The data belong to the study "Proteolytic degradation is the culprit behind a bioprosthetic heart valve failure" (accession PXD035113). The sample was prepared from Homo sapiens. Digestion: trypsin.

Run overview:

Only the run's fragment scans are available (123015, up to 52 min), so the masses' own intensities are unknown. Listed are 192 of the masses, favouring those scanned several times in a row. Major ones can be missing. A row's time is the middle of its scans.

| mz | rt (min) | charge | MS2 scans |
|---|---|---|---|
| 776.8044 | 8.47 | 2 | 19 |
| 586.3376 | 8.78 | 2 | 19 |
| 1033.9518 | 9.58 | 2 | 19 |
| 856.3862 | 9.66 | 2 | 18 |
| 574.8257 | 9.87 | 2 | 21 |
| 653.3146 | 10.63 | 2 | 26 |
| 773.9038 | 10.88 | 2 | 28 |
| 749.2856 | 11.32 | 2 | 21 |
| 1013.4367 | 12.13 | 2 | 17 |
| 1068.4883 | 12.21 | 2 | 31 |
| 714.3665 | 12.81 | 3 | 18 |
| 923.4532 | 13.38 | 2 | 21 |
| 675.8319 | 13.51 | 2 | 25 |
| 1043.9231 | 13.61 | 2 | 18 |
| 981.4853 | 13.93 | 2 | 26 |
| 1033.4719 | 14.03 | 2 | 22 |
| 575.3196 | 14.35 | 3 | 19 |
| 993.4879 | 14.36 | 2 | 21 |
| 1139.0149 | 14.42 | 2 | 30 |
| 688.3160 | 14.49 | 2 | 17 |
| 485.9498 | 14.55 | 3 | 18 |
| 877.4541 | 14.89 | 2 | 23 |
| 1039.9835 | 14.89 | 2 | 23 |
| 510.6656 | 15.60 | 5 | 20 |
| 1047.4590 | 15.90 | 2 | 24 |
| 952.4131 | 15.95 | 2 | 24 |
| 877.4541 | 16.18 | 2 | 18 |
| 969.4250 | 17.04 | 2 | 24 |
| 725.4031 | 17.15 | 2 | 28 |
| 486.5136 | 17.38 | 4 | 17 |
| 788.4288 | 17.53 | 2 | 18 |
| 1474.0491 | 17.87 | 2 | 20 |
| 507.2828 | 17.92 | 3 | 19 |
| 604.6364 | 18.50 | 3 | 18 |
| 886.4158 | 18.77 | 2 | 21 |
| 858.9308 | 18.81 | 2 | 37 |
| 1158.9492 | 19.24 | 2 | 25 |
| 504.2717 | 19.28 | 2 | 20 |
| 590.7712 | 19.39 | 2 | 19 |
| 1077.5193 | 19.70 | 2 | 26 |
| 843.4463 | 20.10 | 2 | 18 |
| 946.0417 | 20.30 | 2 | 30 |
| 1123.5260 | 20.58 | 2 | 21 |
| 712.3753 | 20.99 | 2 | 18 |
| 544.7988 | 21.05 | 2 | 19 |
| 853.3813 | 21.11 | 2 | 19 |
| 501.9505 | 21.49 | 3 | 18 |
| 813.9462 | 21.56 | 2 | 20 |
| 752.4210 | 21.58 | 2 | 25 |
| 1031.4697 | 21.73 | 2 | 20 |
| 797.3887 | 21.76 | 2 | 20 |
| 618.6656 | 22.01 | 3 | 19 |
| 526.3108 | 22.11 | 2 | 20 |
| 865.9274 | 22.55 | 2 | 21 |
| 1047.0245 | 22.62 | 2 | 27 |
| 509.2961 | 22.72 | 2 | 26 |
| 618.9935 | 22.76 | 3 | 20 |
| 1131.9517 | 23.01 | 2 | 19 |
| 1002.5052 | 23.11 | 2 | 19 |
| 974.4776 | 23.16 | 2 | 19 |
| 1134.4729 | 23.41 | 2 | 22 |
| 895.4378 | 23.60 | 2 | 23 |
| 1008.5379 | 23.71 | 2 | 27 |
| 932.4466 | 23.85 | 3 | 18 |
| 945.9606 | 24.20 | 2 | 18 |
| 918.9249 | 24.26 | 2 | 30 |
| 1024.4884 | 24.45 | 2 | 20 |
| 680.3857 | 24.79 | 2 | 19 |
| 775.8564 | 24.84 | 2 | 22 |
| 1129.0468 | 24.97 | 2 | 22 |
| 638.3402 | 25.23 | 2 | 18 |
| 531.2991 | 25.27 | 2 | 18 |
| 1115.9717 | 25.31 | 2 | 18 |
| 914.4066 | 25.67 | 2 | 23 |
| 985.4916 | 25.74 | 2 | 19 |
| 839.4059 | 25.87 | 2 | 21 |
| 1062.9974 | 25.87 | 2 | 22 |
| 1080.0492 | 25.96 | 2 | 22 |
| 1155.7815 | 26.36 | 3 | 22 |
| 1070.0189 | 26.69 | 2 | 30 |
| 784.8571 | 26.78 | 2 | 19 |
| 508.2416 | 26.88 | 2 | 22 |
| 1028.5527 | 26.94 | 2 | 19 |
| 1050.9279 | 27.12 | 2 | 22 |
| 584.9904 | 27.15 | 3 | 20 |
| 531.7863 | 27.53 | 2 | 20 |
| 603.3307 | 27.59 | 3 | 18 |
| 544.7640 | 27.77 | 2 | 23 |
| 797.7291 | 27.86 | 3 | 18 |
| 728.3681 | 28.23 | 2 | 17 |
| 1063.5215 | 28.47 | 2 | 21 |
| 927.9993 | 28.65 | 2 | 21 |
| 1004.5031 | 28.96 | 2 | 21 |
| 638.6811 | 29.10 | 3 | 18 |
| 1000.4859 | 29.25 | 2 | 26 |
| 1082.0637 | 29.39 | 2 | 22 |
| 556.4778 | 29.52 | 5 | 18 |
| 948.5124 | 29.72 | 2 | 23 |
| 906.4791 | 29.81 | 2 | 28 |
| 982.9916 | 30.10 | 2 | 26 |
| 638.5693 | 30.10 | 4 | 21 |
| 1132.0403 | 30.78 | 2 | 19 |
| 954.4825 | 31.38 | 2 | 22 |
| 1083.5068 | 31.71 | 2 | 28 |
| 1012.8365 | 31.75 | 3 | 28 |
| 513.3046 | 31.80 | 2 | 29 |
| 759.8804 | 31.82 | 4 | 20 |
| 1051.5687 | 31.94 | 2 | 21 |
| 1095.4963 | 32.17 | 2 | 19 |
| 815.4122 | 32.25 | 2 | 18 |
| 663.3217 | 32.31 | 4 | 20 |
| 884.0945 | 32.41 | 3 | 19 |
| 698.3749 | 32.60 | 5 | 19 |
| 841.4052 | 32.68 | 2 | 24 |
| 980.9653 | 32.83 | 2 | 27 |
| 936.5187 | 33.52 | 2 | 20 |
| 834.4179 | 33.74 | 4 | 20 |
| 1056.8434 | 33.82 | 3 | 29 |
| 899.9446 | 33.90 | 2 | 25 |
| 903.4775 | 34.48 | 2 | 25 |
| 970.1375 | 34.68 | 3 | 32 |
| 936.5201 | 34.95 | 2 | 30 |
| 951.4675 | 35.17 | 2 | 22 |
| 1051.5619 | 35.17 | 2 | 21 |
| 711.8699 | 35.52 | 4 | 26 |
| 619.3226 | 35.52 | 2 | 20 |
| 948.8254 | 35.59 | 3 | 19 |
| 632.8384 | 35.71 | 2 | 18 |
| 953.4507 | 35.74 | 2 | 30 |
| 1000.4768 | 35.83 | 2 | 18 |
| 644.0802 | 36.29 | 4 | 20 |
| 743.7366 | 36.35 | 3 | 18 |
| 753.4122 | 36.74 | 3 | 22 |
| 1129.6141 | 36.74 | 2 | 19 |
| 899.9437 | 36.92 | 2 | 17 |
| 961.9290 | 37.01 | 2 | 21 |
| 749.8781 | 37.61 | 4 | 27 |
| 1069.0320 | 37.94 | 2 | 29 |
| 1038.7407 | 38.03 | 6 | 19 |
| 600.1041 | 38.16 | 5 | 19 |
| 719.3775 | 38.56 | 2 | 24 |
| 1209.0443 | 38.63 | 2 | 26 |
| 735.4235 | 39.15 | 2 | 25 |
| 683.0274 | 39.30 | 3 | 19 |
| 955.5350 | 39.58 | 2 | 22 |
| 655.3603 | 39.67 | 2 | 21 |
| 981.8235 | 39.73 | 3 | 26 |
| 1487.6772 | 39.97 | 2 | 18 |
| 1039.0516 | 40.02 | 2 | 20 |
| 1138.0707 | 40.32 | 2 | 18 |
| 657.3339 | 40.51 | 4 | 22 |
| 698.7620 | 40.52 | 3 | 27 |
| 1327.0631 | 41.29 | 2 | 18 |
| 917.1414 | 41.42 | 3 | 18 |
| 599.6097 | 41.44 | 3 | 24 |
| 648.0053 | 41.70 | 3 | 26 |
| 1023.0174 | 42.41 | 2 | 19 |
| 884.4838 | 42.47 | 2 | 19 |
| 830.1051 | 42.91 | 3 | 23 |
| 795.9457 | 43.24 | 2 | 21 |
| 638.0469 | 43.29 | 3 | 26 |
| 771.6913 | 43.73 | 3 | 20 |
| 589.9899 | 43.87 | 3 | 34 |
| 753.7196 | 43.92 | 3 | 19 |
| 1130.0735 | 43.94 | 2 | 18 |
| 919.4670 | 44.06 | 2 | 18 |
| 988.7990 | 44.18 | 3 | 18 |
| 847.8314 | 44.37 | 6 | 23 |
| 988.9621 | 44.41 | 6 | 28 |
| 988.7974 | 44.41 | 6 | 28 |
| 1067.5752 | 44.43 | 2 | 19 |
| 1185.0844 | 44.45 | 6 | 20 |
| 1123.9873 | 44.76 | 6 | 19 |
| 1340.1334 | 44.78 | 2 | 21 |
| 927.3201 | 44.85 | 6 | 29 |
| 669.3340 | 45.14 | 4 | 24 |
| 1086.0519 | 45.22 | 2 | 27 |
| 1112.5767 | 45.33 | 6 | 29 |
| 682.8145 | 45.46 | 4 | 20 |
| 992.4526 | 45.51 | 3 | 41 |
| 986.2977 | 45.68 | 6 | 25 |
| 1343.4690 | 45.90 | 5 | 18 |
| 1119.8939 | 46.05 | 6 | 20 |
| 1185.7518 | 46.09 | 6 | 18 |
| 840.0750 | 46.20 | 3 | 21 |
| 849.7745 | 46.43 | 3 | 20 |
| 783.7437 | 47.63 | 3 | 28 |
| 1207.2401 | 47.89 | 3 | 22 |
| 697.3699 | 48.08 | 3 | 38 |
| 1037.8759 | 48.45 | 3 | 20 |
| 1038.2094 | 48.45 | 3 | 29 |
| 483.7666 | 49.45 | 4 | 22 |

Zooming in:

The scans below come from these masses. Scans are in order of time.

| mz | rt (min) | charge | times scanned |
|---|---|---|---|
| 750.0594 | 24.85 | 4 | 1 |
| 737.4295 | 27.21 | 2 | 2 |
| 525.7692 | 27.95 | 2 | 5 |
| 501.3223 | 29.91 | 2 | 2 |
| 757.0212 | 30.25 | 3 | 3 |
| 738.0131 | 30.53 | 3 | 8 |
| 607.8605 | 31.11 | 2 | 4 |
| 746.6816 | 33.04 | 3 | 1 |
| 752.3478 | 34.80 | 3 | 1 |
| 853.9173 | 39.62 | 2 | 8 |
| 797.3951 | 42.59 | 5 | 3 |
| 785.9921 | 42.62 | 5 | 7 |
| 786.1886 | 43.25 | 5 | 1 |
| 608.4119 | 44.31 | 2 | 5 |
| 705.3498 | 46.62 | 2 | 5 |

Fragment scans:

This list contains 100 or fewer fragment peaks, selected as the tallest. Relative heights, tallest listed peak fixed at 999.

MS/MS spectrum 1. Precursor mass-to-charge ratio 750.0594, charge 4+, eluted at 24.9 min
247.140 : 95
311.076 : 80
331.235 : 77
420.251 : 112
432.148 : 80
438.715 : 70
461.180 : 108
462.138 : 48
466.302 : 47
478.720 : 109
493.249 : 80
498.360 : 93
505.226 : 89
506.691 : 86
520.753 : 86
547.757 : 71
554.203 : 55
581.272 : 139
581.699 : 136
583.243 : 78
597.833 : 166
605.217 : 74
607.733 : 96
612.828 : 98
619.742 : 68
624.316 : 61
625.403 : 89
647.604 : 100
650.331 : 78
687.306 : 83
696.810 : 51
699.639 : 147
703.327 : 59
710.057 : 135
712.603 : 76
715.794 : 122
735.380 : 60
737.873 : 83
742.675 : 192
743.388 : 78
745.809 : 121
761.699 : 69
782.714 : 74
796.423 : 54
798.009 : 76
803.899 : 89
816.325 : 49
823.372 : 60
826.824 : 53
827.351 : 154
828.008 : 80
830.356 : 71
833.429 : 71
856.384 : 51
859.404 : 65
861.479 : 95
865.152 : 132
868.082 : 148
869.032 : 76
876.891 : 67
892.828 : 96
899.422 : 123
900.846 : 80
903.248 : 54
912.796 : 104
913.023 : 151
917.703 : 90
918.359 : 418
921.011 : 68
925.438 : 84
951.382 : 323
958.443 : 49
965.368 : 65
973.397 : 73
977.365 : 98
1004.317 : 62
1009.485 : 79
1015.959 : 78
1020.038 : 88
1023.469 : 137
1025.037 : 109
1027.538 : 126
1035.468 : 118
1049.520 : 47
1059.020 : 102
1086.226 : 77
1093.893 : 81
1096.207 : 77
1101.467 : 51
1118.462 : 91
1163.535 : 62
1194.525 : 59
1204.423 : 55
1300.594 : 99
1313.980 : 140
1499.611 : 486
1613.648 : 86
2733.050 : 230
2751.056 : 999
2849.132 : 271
Best match: FVC[Carbamidomethyl]NSGYKIEGDEEMHC[Carbamidomethyl]SDDGFWSK (about even)
Fragment assignments: 624.316 -> y5 | 619.742 -> y10(2+) | 2751.056 -> y23 | 917.703 -> y23(3+) | 247.140 -> b2 | 478.720 -> b8(2+) | 2733.050 -> y23-H2O | 745.809 -> prec-NH3(4+)

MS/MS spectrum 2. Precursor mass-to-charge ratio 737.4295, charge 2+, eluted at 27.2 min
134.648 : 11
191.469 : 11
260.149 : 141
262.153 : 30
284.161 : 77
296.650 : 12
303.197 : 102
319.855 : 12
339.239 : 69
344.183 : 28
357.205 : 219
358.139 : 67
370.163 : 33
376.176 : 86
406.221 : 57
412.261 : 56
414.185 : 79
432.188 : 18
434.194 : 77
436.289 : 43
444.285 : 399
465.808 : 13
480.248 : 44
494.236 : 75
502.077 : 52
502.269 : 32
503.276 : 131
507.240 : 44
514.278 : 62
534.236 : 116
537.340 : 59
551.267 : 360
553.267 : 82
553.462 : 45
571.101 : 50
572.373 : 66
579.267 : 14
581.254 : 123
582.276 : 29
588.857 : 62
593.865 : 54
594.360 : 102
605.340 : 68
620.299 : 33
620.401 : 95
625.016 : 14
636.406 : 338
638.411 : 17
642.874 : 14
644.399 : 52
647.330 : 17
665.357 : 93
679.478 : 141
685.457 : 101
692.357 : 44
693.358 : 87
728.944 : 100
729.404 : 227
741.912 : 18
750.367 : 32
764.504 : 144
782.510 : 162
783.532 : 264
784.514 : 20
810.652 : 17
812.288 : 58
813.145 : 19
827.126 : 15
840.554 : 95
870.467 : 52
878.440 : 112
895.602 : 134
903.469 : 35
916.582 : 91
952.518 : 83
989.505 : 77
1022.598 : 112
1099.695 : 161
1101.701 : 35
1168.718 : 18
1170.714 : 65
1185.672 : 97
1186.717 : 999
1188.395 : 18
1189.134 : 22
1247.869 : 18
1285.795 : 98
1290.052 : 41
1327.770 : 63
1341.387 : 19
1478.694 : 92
Best match: [Carbamidomethyl]-MVSGFIPLKPTVK (more likely than not); alternatively M[Carbamidomethyl]VSGFIPLKPTVK (less likely)
Fragment assignments (top candidate): 444.285 -> y4 | 572.373 -> y5 | 685.457 -> y6 | 782.510 -> y7 | 895.602 -> y8 | 1099.695 -> y10 | 1186.717 -> y11 | 593.865 -> y11(2+) | 1285.795 -> y12 | 432.188 -> b4 | 579.267 -> b5 | 692.357 -> b6 | 1327.770 -> b12 | 764.504 -> y7-H2O | 1168.718 -> y11-H2O | 414.185 -> b4-H2O | 551.267 -> a5 | 339.239 -> int PLK | 537.340 -> int PLKPT

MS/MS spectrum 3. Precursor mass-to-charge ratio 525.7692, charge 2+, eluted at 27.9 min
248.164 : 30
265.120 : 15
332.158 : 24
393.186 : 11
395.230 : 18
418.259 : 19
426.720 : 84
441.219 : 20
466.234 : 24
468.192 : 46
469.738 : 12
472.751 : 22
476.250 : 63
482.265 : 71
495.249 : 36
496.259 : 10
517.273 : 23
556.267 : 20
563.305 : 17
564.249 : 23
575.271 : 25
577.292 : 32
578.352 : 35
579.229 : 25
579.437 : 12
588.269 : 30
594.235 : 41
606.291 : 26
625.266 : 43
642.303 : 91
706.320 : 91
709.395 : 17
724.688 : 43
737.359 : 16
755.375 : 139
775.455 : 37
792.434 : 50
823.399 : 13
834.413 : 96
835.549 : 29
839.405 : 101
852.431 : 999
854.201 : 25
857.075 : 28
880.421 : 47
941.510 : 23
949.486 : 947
Best match: TPPIC[Carbamidomethyl]SFTK (almost certain)
Fragment assignments: 248.164 -> y2 | 395.230 -> y3 | 482.265 -> y4 | 642.303 -> y5 | 755.375 -> y6 | 852.431 -> y7 | 426.720 -> y7(2+) | 949.486 -> y8 | 625.266 -> y5-NH3 | 737.359 -> y6-H2O | 834.413 -> y7-H2O | 466.234 -> y8-H2O(2+)

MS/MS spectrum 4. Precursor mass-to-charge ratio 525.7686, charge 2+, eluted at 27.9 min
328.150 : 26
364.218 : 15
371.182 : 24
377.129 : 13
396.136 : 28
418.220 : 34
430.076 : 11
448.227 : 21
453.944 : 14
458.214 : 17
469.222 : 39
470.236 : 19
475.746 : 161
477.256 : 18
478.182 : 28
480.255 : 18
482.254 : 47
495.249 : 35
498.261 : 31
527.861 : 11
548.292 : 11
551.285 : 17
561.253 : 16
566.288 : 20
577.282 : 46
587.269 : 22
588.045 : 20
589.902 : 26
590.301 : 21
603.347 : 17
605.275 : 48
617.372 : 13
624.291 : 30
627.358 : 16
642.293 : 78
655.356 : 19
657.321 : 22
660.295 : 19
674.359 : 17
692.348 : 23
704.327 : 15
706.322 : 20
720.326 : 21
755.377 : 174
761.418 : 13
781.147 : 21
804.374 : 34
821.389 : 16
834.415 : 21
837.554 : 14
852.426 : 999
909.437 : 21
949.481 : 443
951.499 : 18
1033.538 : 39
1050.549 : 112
The same precursor as scan 3 and at about the same time. Recurring here: scan 3's y4, y5, y6, y7 and y8.
Best match: TPPIC[Carbamidomethyl]SFTK (almost certain)
Fragment assignments: 482.254 -> y4 | 642.293 -> y5 | 755.377 -> y6 | 852.426 -> y7 | 949.481 -> y8 | 624.291 -> y5-H2O | 834.415 -> y7-H2O | 605.275 -> int PIC[Carbamidomethyl]SF | 706.322 -> int PIC[Carbamidomethyl]SFT

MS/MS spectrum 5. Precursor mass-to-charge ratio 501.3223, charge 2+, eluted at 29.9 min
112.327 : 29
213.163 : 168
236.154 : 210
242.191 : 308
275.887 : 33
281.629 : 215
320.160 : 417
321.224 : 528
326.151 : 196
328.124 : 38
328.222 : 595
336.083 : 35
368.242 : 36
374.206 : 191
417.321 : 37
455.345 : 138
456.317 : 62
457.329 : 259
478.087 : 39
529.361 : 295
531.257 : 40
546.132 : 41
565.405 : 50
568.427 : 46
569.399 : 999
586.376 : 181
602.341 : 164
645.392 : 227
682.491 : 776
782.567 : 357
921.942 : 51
Best match: GYVIIKPLV (almost certain)
Fragment assignments: 328.222 -> y3 | 456.317 -> y4 | 569.399 -> y5 | 682.491 -> y6 | 320.160 -> b3

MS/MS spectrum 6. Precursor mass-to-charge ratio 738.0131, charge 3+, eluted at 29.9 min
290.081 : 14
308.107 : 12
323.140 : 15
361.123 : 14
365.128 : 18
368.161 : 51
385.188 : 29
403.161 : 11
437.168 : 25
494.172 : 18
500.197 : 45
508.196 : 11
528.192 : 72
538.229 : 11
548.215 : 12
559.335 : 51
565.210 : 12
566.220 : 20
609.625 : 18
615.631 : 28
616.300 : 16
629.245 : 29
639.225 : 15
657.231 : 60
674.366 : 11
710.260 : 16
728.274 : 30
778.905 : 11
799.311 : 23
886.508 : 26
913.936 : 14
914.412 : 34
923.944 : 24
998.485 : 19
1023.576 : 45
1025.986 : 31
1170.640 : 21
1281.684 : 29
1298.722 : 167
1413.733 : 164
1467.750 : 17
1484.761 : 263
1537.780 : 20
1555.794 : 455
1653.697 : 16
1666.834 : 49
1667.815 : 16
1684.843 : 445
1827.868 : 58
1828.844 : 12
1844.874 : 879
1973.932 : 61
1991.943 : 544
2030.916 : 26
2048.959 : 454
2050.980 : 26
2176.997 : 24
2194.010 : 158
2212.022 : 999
Best match: YGFC[Carbamidomethyl]EAADQFHVLDEVRR (almost certain)
Fragment assignments: 559.335 -> y4 | 674.366 -> y5 | 886.508 -> y7 | 1023.576 -> y8 | 1170.640 -> y9 | 1413.733 -> y11 | 1484.761 -> y12 | 1555.794 -> y13 | 1684.843 -> y14 | 1844.874 -> y15 | 615.631 -> y15(3+) | 1991.943 -> y16 | 2048.959 -> y17 | 368.161 -> b3 | 528.192 -> b4 | 657.231 -> b5 | 728.274 -> b6 | 799.311 -> b7 | 1653.697 -> b14 | 1281.684 -> y10-NH3 | 1467.750 -> y12-NH3 | 1537.780 -> y13-H2O | 1666.834 -> y14-H2O | 1667.815 -> y14-NH3 | 1827.868 -> y15-NH3 | 913.936 -> y15-H2O(2+) | 914.412 -> y15-NH3(2+) | 1973.932 -> y16-H2O | 639.225 -> b5-H2O | 710.260 -> b6-H2O | 500.197 -> a4 | 2212.022 -> prec | 290.081 -> int C[Carbamidomethyl]E | 308.107 -> int FC[Carbamidomethyl] | 365.128 -> int GFC[Carbamidomethyl] | 494.172 -> int GFC[Carbamidomethyl]E

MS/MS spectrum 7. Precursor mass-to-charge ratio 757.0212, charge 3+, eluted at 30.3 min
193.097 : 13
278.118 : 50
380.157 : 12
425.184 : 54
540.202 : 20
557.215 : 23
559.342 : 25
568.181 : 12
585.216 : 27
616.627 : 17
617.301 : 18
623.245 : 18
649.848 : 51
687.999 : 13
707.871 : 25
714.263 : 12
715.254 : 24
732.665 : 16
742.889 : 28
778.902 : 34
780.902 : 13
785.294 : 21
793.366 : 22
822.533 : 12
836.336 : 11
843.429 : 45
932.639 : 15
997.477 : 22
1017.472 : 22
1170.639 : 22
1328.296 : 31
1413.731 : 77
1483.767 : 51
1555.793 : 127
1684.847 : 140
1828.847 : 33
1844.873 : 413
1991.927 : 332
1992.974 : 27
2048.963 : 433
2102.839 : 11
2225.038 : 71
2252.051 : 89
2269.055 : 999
Relative to scan 6, the neutral mass is about 57.02 Da heavier. Recurring here: that scan's y4, y9, y11, y13, y14, y15, y16 and y17. Moved by the same mass: scan 6's b3 to 425.184, b4 to 585.216, b5 to 714.263, b6 to 785.294.
Best match: [Carbamidomethyl]-YGFC[Carbamidomethyl]EAADQFHVLDEVRR (highly likely)
Fragment assignments: 559.342 -> y4 | 1170.639 -> y9 | 649.848 -> y10(2+) | 1413.731 -> y11 | 742.889 -> y12(2+) | 1555.793 -> y13 | 1684.847 -> y14 | 1844.873 -> y15 | 1991.927 -> y16 | 2048.963 -> y17 | 278.118 -> b2 | 425.184 -> b3 | 585.216 -> b4 | 714.263 -> b5 | 785.294 -> b6 | 193.097 -> a1 | 2269.055 -> prec

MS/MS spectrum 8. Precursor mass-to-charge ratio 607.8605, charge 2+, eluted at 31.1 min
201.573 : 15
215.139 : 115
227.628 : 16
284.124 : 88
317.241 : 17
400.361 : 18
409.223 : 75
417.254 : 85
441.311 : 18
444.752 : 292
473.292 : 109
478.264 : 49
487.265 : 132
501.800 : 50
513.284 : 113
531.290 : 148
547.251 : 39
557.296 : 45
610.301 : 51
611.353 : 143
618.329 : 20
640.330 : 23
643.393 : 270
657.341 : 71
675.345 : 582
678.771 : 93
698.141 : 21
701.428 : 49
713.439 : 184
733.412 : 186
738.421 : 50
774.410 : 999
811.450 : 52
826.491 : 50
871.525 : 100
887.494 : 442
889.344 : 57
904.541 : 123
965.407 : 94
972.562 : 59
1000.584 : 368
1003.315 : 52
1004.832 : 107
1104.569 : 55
Best match: TLLLVGSPTWK (almost certain)
Fragment assignments: 531.290 -> y4 | 618.329 -> y5 | 675.345 -> y6 | 774.410 -> y7 | 887.494 -> y8 | 1000.584 -> y9 | 215.139 -> b2 | 441.311 -> b4 | 513.284 -> y4-H2O | 657.341 -> y6-H2O

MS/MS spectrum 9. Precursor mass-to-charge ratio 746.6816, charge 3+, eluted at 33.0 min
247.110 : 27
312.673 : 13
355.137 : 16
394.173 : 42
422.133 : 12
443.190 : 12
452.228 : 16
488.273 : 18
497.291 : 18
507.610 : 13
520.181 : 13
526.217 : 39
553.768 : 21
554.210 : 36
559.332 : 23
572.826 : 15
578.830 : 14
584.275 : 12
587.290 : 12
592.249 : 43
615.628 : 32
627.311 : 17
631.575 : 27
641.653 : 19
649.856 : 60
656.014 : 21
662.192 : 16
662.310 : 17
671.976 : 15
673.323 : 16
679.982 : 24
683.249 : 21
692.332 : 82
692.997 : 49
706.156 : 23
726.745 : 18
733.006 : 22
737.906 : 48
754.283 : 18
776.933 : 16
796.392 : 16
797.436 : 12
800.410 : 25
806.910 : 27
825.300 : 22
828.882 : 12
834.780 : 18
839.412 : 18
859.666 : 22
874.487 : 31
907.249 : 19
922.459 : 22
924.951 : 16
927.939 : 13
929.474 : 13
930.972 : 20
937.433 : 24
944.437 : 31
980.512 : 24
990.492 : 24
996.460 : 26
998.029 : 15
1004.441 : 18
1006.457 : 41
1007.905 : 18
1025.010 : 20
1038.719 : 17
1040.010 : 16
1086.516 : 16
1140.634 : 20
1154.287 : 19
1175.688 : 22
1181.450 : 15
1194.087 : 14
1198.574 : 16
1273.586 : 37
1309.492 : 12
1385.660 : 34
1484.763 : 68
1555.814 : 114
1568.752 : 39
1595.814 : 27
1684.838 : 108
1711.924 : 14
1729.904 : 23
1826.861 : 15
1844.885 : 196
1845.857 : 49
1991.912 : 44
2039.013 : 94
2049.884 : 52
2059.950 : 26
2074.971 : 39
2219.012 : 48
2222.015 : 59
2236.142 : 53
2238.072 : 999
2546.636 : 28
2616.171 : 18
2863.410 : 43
Best match: [Delta:H(2)C(2)]-YGFC[Carbamidomethyl]EAADQFHVLDEVRR (about even)
Fragment assignments: 559.332 -> y4 | 649.856 -> y10(2+) | 1484.763 -> y12 | 1555.814 -> y13 | 1684.838 -> y14 | 1844.885 -> y15 | 615.628 -> y15(3+) | 1991.912 -> y16 | 996.460 -> y16(2+) | 247.110 -> b2 | 394.173 -> b3 | 554.210 -> b4 | 683.249 -> b5 | 754.283 -> b6 | 1826.861 -> y15-H2O | 497.291 -> int FHVL

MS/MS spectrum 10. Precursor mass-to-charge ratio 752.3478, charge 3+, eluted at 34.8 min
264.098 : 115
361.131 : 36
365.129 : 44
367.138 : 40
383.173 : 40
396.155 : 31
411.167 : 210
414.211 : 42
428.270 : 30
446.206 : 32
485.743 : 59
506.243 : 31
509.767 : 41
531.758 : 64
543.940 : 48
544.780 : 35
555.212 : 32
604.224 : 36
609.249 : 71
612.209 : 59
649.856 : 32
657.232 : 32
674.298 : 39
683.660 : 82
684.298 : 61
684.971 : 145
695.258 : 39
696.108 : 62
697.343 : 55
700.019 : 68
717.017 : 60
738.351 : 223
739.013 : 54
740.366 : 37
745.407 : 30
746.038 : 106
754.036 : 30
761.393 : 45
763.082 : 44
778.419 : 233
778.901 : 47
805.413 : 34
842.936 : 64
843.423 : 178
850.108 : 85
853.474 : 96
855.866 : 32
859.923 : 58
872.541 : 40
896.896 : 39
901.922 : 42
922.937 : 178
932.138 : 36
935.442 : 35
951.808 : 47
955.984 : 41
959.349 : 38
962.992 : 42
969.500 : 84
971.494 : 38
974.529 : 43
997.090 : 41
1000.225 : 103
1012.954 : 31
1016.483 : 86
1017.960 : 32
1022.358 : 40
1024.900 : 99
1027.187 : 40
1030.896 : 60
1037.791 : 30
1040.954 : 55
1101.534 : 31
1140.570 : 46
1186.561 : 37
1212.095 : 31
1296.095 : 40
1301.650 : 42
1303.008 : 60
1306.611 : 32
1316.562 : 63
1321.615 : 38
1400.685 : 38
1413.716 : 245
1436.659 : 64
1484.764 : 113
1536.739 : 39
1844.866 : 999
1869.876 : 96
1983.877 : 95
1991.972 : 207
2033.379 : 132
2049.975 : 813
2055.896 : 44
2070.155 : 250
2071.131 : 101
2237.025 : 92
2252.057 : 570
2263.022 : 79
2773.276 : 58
Best match: [Carbamyl]-YGFC[Carbamidomethyl]EAADQFHVLDEVRR (less likely)
Fragment assignments: 649.856 -> y10(2+) | 1413.716 -> y11 | 1484.764 -> y12 | 842.936 -> y14(2+) | 1844.866 -> y15 | 922.937 -> y15(2+) | 1991.972 -> y16 | 683.660 -> y17(3+) | 264.098 -> b2 | 411.167 -> b3 | 1040.954 -> b17(2+) | 1016.483 -> y17-NH3(2+) | 383.173 -> a3 | 365.129 -> int GFC[Carbamidomethyl]

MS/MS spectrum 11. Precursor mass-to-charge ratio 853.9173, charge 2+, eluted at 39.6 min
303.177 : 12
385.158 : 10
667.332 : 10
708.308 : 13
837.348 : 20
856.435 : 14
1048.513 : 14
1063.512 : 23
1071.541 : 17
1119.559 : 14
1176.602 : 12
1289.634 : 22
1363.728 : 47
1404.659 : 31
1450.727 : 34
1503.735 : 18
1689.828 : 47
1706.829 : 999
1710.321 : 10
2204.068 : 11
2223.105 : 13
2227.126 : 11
Best match: RSFFSFLGEAFDGAR (about even)
Fragment assignments: 303.177 -> y3 | 1071.541 -> b9 | 1289.634 -> b11 | 1404.659 -> b12 | 1706.829 -> prec

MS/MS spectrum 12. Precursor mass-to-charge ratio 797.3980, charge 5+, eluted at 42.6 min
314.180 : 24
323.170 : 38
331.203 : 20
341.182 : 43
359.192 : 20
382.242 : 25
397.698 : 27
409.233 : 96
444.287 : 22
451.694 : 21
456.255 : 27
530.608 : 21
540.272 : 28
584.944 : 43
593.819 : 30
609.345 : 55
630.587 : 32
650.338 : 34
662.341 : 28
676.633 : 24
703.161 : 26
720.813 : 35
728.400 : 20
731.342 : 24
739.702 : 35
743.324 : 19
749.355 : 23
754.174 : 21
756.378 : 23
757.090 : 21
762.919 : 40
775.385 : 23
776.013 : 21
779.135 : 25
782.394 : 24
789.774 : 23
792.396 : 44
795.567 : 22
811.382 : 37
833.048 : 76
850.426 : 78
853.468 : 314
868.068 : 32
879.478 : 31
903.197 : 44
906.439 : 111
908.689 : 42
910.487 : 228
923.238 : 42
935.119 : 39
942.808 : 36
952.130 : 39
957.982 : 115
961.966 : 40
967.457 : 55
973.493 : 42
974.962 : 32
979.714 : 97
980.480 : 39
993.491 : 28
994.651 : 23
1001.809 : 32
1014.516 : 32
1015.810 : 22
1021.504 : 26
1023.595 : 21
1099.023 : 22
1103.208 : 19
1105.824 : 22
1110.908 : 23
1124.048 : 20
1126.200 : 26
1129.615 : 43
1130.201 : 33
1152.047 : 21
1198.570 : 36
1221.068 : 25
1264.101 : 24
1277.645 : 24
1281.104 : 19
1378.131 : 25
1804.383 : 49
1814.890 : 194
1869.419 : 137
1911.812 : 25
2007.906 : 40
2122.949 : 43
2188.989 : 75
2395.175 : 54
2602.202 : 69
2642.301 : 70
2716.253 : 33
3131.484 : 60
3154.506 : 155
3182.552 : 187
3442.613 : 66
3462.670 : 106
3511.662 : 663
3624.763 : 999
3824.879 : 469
Best match: ASSIIDELFQDRFFTREPQDTYH[Carbamidomethyl]YLPFSLPHR (less likely)
Fragment assignments: 409.233 -> y3 | 609.345 -> y5 | 853.468 -> y7 | 1129.615 -> y9 | 662.341 -> y10(2+) | 3154.506 -> y24 | 3511.662 -> y27 | 3624.763 -> y28 | 1869.419 -> y29(2+) | 3824.879 -> y30 | 359.192 -> b4 | 1198.570 -> b20(2+) | 952.130 -> b23(3+) | 1804.383 -> y28-NH3(2+) | 341.182 -> b4-H2O | 2642.301 -> b22-H2O

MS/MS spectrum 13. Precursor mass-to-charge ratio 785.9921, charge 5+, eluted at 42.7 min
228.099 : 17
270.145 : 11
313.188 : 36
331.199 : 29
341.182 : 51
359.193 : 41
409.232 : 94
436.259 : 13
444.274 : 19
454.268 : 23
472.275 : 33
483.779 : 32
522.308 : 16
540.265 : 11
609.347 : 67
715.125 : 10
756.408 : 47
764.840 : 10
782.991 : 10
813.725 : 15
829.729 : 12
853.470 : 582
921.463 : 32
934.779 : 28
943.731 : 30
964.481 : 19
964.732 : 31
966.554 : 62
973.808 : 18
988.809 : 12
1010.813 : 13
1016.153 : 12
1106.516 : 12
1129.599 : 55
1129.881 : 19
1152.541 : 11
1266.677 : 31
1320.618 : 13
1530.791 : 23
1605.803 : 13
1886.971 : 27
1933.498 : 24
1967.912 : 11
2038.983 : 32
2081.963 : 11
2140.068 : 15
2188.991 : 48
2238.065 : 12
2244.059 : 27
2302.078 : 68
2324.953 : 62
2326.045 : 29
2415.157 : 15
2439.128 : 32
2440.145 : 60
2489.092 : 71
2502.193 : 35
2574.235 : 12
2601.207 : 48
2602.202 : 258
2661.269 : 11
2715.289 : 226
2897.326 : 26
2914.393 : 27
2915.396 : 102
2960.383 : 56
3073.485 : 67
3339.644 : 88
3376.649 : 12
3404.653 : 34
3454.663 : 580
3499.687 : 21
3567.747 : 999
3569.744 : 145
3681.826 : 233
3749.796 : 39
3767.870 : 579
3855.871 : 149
Best match: ASSIIDELFQDRFFTREPQDTYHYLPFSLPHR (highly likely)
Fragment assignments: 409.232 -> y3 | 522.308 -> y4 | 609.347 -> y5 | 756.408 -> y6 | 853.470 -> y7 | 966.554 -> y8 | 483.779 -> y8(2+) | 1266.677 -> y10 | 1530.791 -> y12 | 1605.803 -> y25(2+) | 3339.644 -> y26 | 3454.663 -> y27 | 3567.747 -> y28 | 3767.870 -> y30 | 359.193 -> b4 | 472.275 -> b5 | 2960.383 -> b24 | 3073.485 -> b25 | 3404.653 -> b28 | 228.099 -> b3-H2O | 341.182 -> b4-H2O | 454.268 -> b5-H2O | 2038.983 -> b17-NH3 | 3499.687 -> b29-H2O | 331.199 -> a4 | 3376.649 -> a28

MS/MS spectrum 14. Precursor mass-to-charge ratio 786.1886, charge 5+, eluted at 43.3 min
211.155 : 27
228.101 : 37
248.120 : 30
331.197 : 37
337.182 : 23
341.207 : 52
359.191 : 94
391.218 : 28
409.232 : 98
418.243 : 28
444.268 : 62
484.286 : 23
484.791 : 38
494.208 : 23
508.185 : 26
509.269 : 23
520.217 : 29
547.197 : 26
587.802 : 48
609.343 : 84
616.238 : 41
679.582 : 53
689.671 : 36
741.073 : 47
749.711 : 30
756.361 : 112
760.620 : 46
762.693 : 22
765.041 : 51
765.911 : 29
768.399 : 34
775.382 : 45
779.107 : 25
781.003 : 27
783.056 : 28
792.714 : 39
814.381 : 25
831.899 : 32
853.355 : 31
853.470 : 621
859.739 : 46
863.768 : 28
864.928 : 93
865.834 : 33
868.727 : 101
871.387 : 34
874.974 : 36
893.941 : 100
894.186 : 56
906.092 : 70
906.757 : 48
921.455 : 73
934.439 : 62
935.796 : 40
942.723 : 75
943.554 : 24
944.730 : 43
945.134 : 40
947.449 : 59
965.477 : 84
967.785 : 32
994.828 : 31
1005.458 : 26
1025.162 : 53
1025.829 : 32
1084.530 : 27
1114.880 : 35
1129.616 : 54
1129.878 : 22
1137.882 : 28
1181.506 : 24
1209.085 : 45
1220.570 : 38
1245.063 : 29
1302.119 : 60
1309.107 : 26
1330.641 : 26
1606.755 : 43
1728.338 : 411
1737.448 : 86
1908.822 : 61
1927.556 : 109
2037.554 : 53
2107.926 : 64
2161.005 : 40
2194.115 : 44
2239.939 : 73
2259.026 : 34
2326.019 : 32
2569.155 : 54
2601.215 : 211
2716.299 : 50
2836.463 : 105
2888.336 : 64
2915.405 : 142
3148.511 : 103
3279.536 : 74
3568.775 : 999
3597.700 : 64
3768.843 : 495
Against scan 13, the neutral mass is about 0.98 Da heavier. The peaks in common include that scan's b4, y3, y5 and y7. Moved by the same mass: that scan's y28 to 3568.775, y30 to 3768.843.
Best match: ASSIIDELFQ[Deamidated]DRFFTREPQDTYHYLPFSLPHR (about even); alternatively ASSIIDELFQDRFFTREPQ[Deamidated]DTYHYLPFSLPHR (less likely)
Fragment assignments (top candidate): 409.232 -> y3 | 609.343 -> y5 | 853.470 -> y7 | 1129.616 -> y9 | 765.911 -> y12(2+) | 1728.338 -> y27(2+) | 3568.775 -> y28 | 3768.843 -> y30 | 359.191 -> b4 | 1220.570 -> b11 | 391.218 -> y3-H2O | 228.101 -> b3-H2O | 3597.700 -> b30-H2O | 331.197 -> a4

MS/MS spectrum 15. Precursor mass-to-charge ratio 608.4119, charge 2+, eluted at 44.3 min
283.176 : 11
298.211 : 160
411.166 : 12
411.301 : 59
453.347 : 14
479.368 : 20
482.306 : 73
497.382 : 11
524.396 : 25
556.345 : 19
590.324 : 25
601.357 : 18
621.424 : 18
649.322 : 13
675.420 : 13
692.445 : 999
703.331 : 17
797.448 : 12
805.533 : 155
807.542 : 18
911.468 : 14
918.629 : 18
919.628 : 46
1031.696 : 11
Best match: ALLLLPLPLPR (almost certain)
Fragment assignments: 482.306 -> y4 | 692.445 -> y6 | 805.533 -> y7 | 918.629 -> y8 | 1031.696 -> y9 | 298.211 -> b3 | 411.301 -> b4 | 621.424 -> b6 | 675.420 -> y6-NH3

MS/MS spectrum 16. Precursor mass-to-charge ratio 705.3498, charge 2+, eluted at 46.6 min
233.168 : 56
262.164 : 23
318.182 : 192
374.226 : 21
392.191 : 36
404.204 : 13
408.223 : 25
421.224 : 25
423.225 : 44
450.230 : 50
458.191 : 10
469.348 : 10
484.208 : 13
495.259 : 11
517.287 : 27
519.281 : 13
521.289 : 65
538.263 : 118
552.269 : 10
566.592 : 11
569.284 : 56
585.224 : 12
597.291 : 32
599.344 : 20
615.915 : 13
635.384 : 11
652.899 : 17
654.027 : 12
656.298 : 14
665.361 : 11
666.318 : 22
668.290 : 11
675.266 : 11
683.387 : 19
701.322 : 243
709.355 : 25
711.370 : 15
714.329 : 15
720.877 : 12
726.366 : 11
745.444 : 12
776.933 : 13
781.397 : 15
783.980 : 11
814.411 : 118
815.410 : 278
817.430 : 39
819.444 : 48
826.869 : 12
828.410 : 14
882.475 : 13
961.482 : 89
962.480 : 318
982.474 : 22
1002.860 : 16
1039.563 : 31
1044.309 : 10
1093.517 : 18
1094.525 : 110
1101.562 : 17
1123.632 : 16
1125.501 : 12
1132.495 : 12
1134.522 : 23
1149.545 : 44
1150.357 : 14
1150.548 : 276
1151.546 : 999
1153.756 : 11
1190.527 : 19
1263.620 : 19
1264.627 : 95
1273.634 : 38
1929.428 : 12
Best match: no reliable match

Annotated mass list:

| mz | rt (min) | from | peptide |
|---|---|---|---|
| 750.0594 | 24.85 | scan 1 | FVC[Carbamidomethyl]NSGYKIEGDEEMHC[Carbamidomethyl]SDDGFWSK (uncertain) |
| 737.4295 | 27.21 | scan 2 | [Carbamidomethyl]-MVSGFIPLKPTVK (site uncertain) |
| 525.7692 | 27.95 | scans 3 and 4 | TPPIC[Carbamidomethyl]SFTK |
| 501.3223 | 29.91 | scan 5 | GYVIIKPLV |
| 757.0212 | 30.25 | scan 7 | [Carbamidomethyl]-YGFC[Carbamidomethyl]EAADQFHVLDEVRR |
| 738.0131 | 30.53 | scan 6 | YGFC[Carbamidomethyl]EAADQFHVLDEVRR |
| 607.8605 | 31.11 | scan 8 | TLLLVGSPTWK |
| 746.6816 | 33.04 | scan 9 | [Delta:H(2)C(2)]-YGFC[Carbamidomethyl]EAADQFHVLDEVRR (only a guess) |
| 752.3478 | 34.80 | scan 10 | [Carbamyl]-YGFC[Carbamidomethyl]EAADQFHVLDEVRR (only a guess) |
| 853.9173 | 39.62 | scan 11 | RSFFSFLGEAFDGAR (uncertain) |
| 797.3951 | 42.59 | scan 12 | ASSIIDELFQDRFFTREPQDTYH[Carbamidomethyl]YLPFSLPHR (only a guess) |
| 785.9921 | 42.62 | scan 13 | ASSIIDELFQDRFFTREPQDTYHYLPFSLPHR |
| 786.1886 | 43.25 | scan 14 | ASSIIDELFQ[Deamidated]DRFFTREPQDTYHYLPFSLPHR (uncertain) |
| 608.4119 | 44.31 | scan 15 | ALLLLPLPLPR |
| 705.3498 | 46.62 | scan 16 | unknown |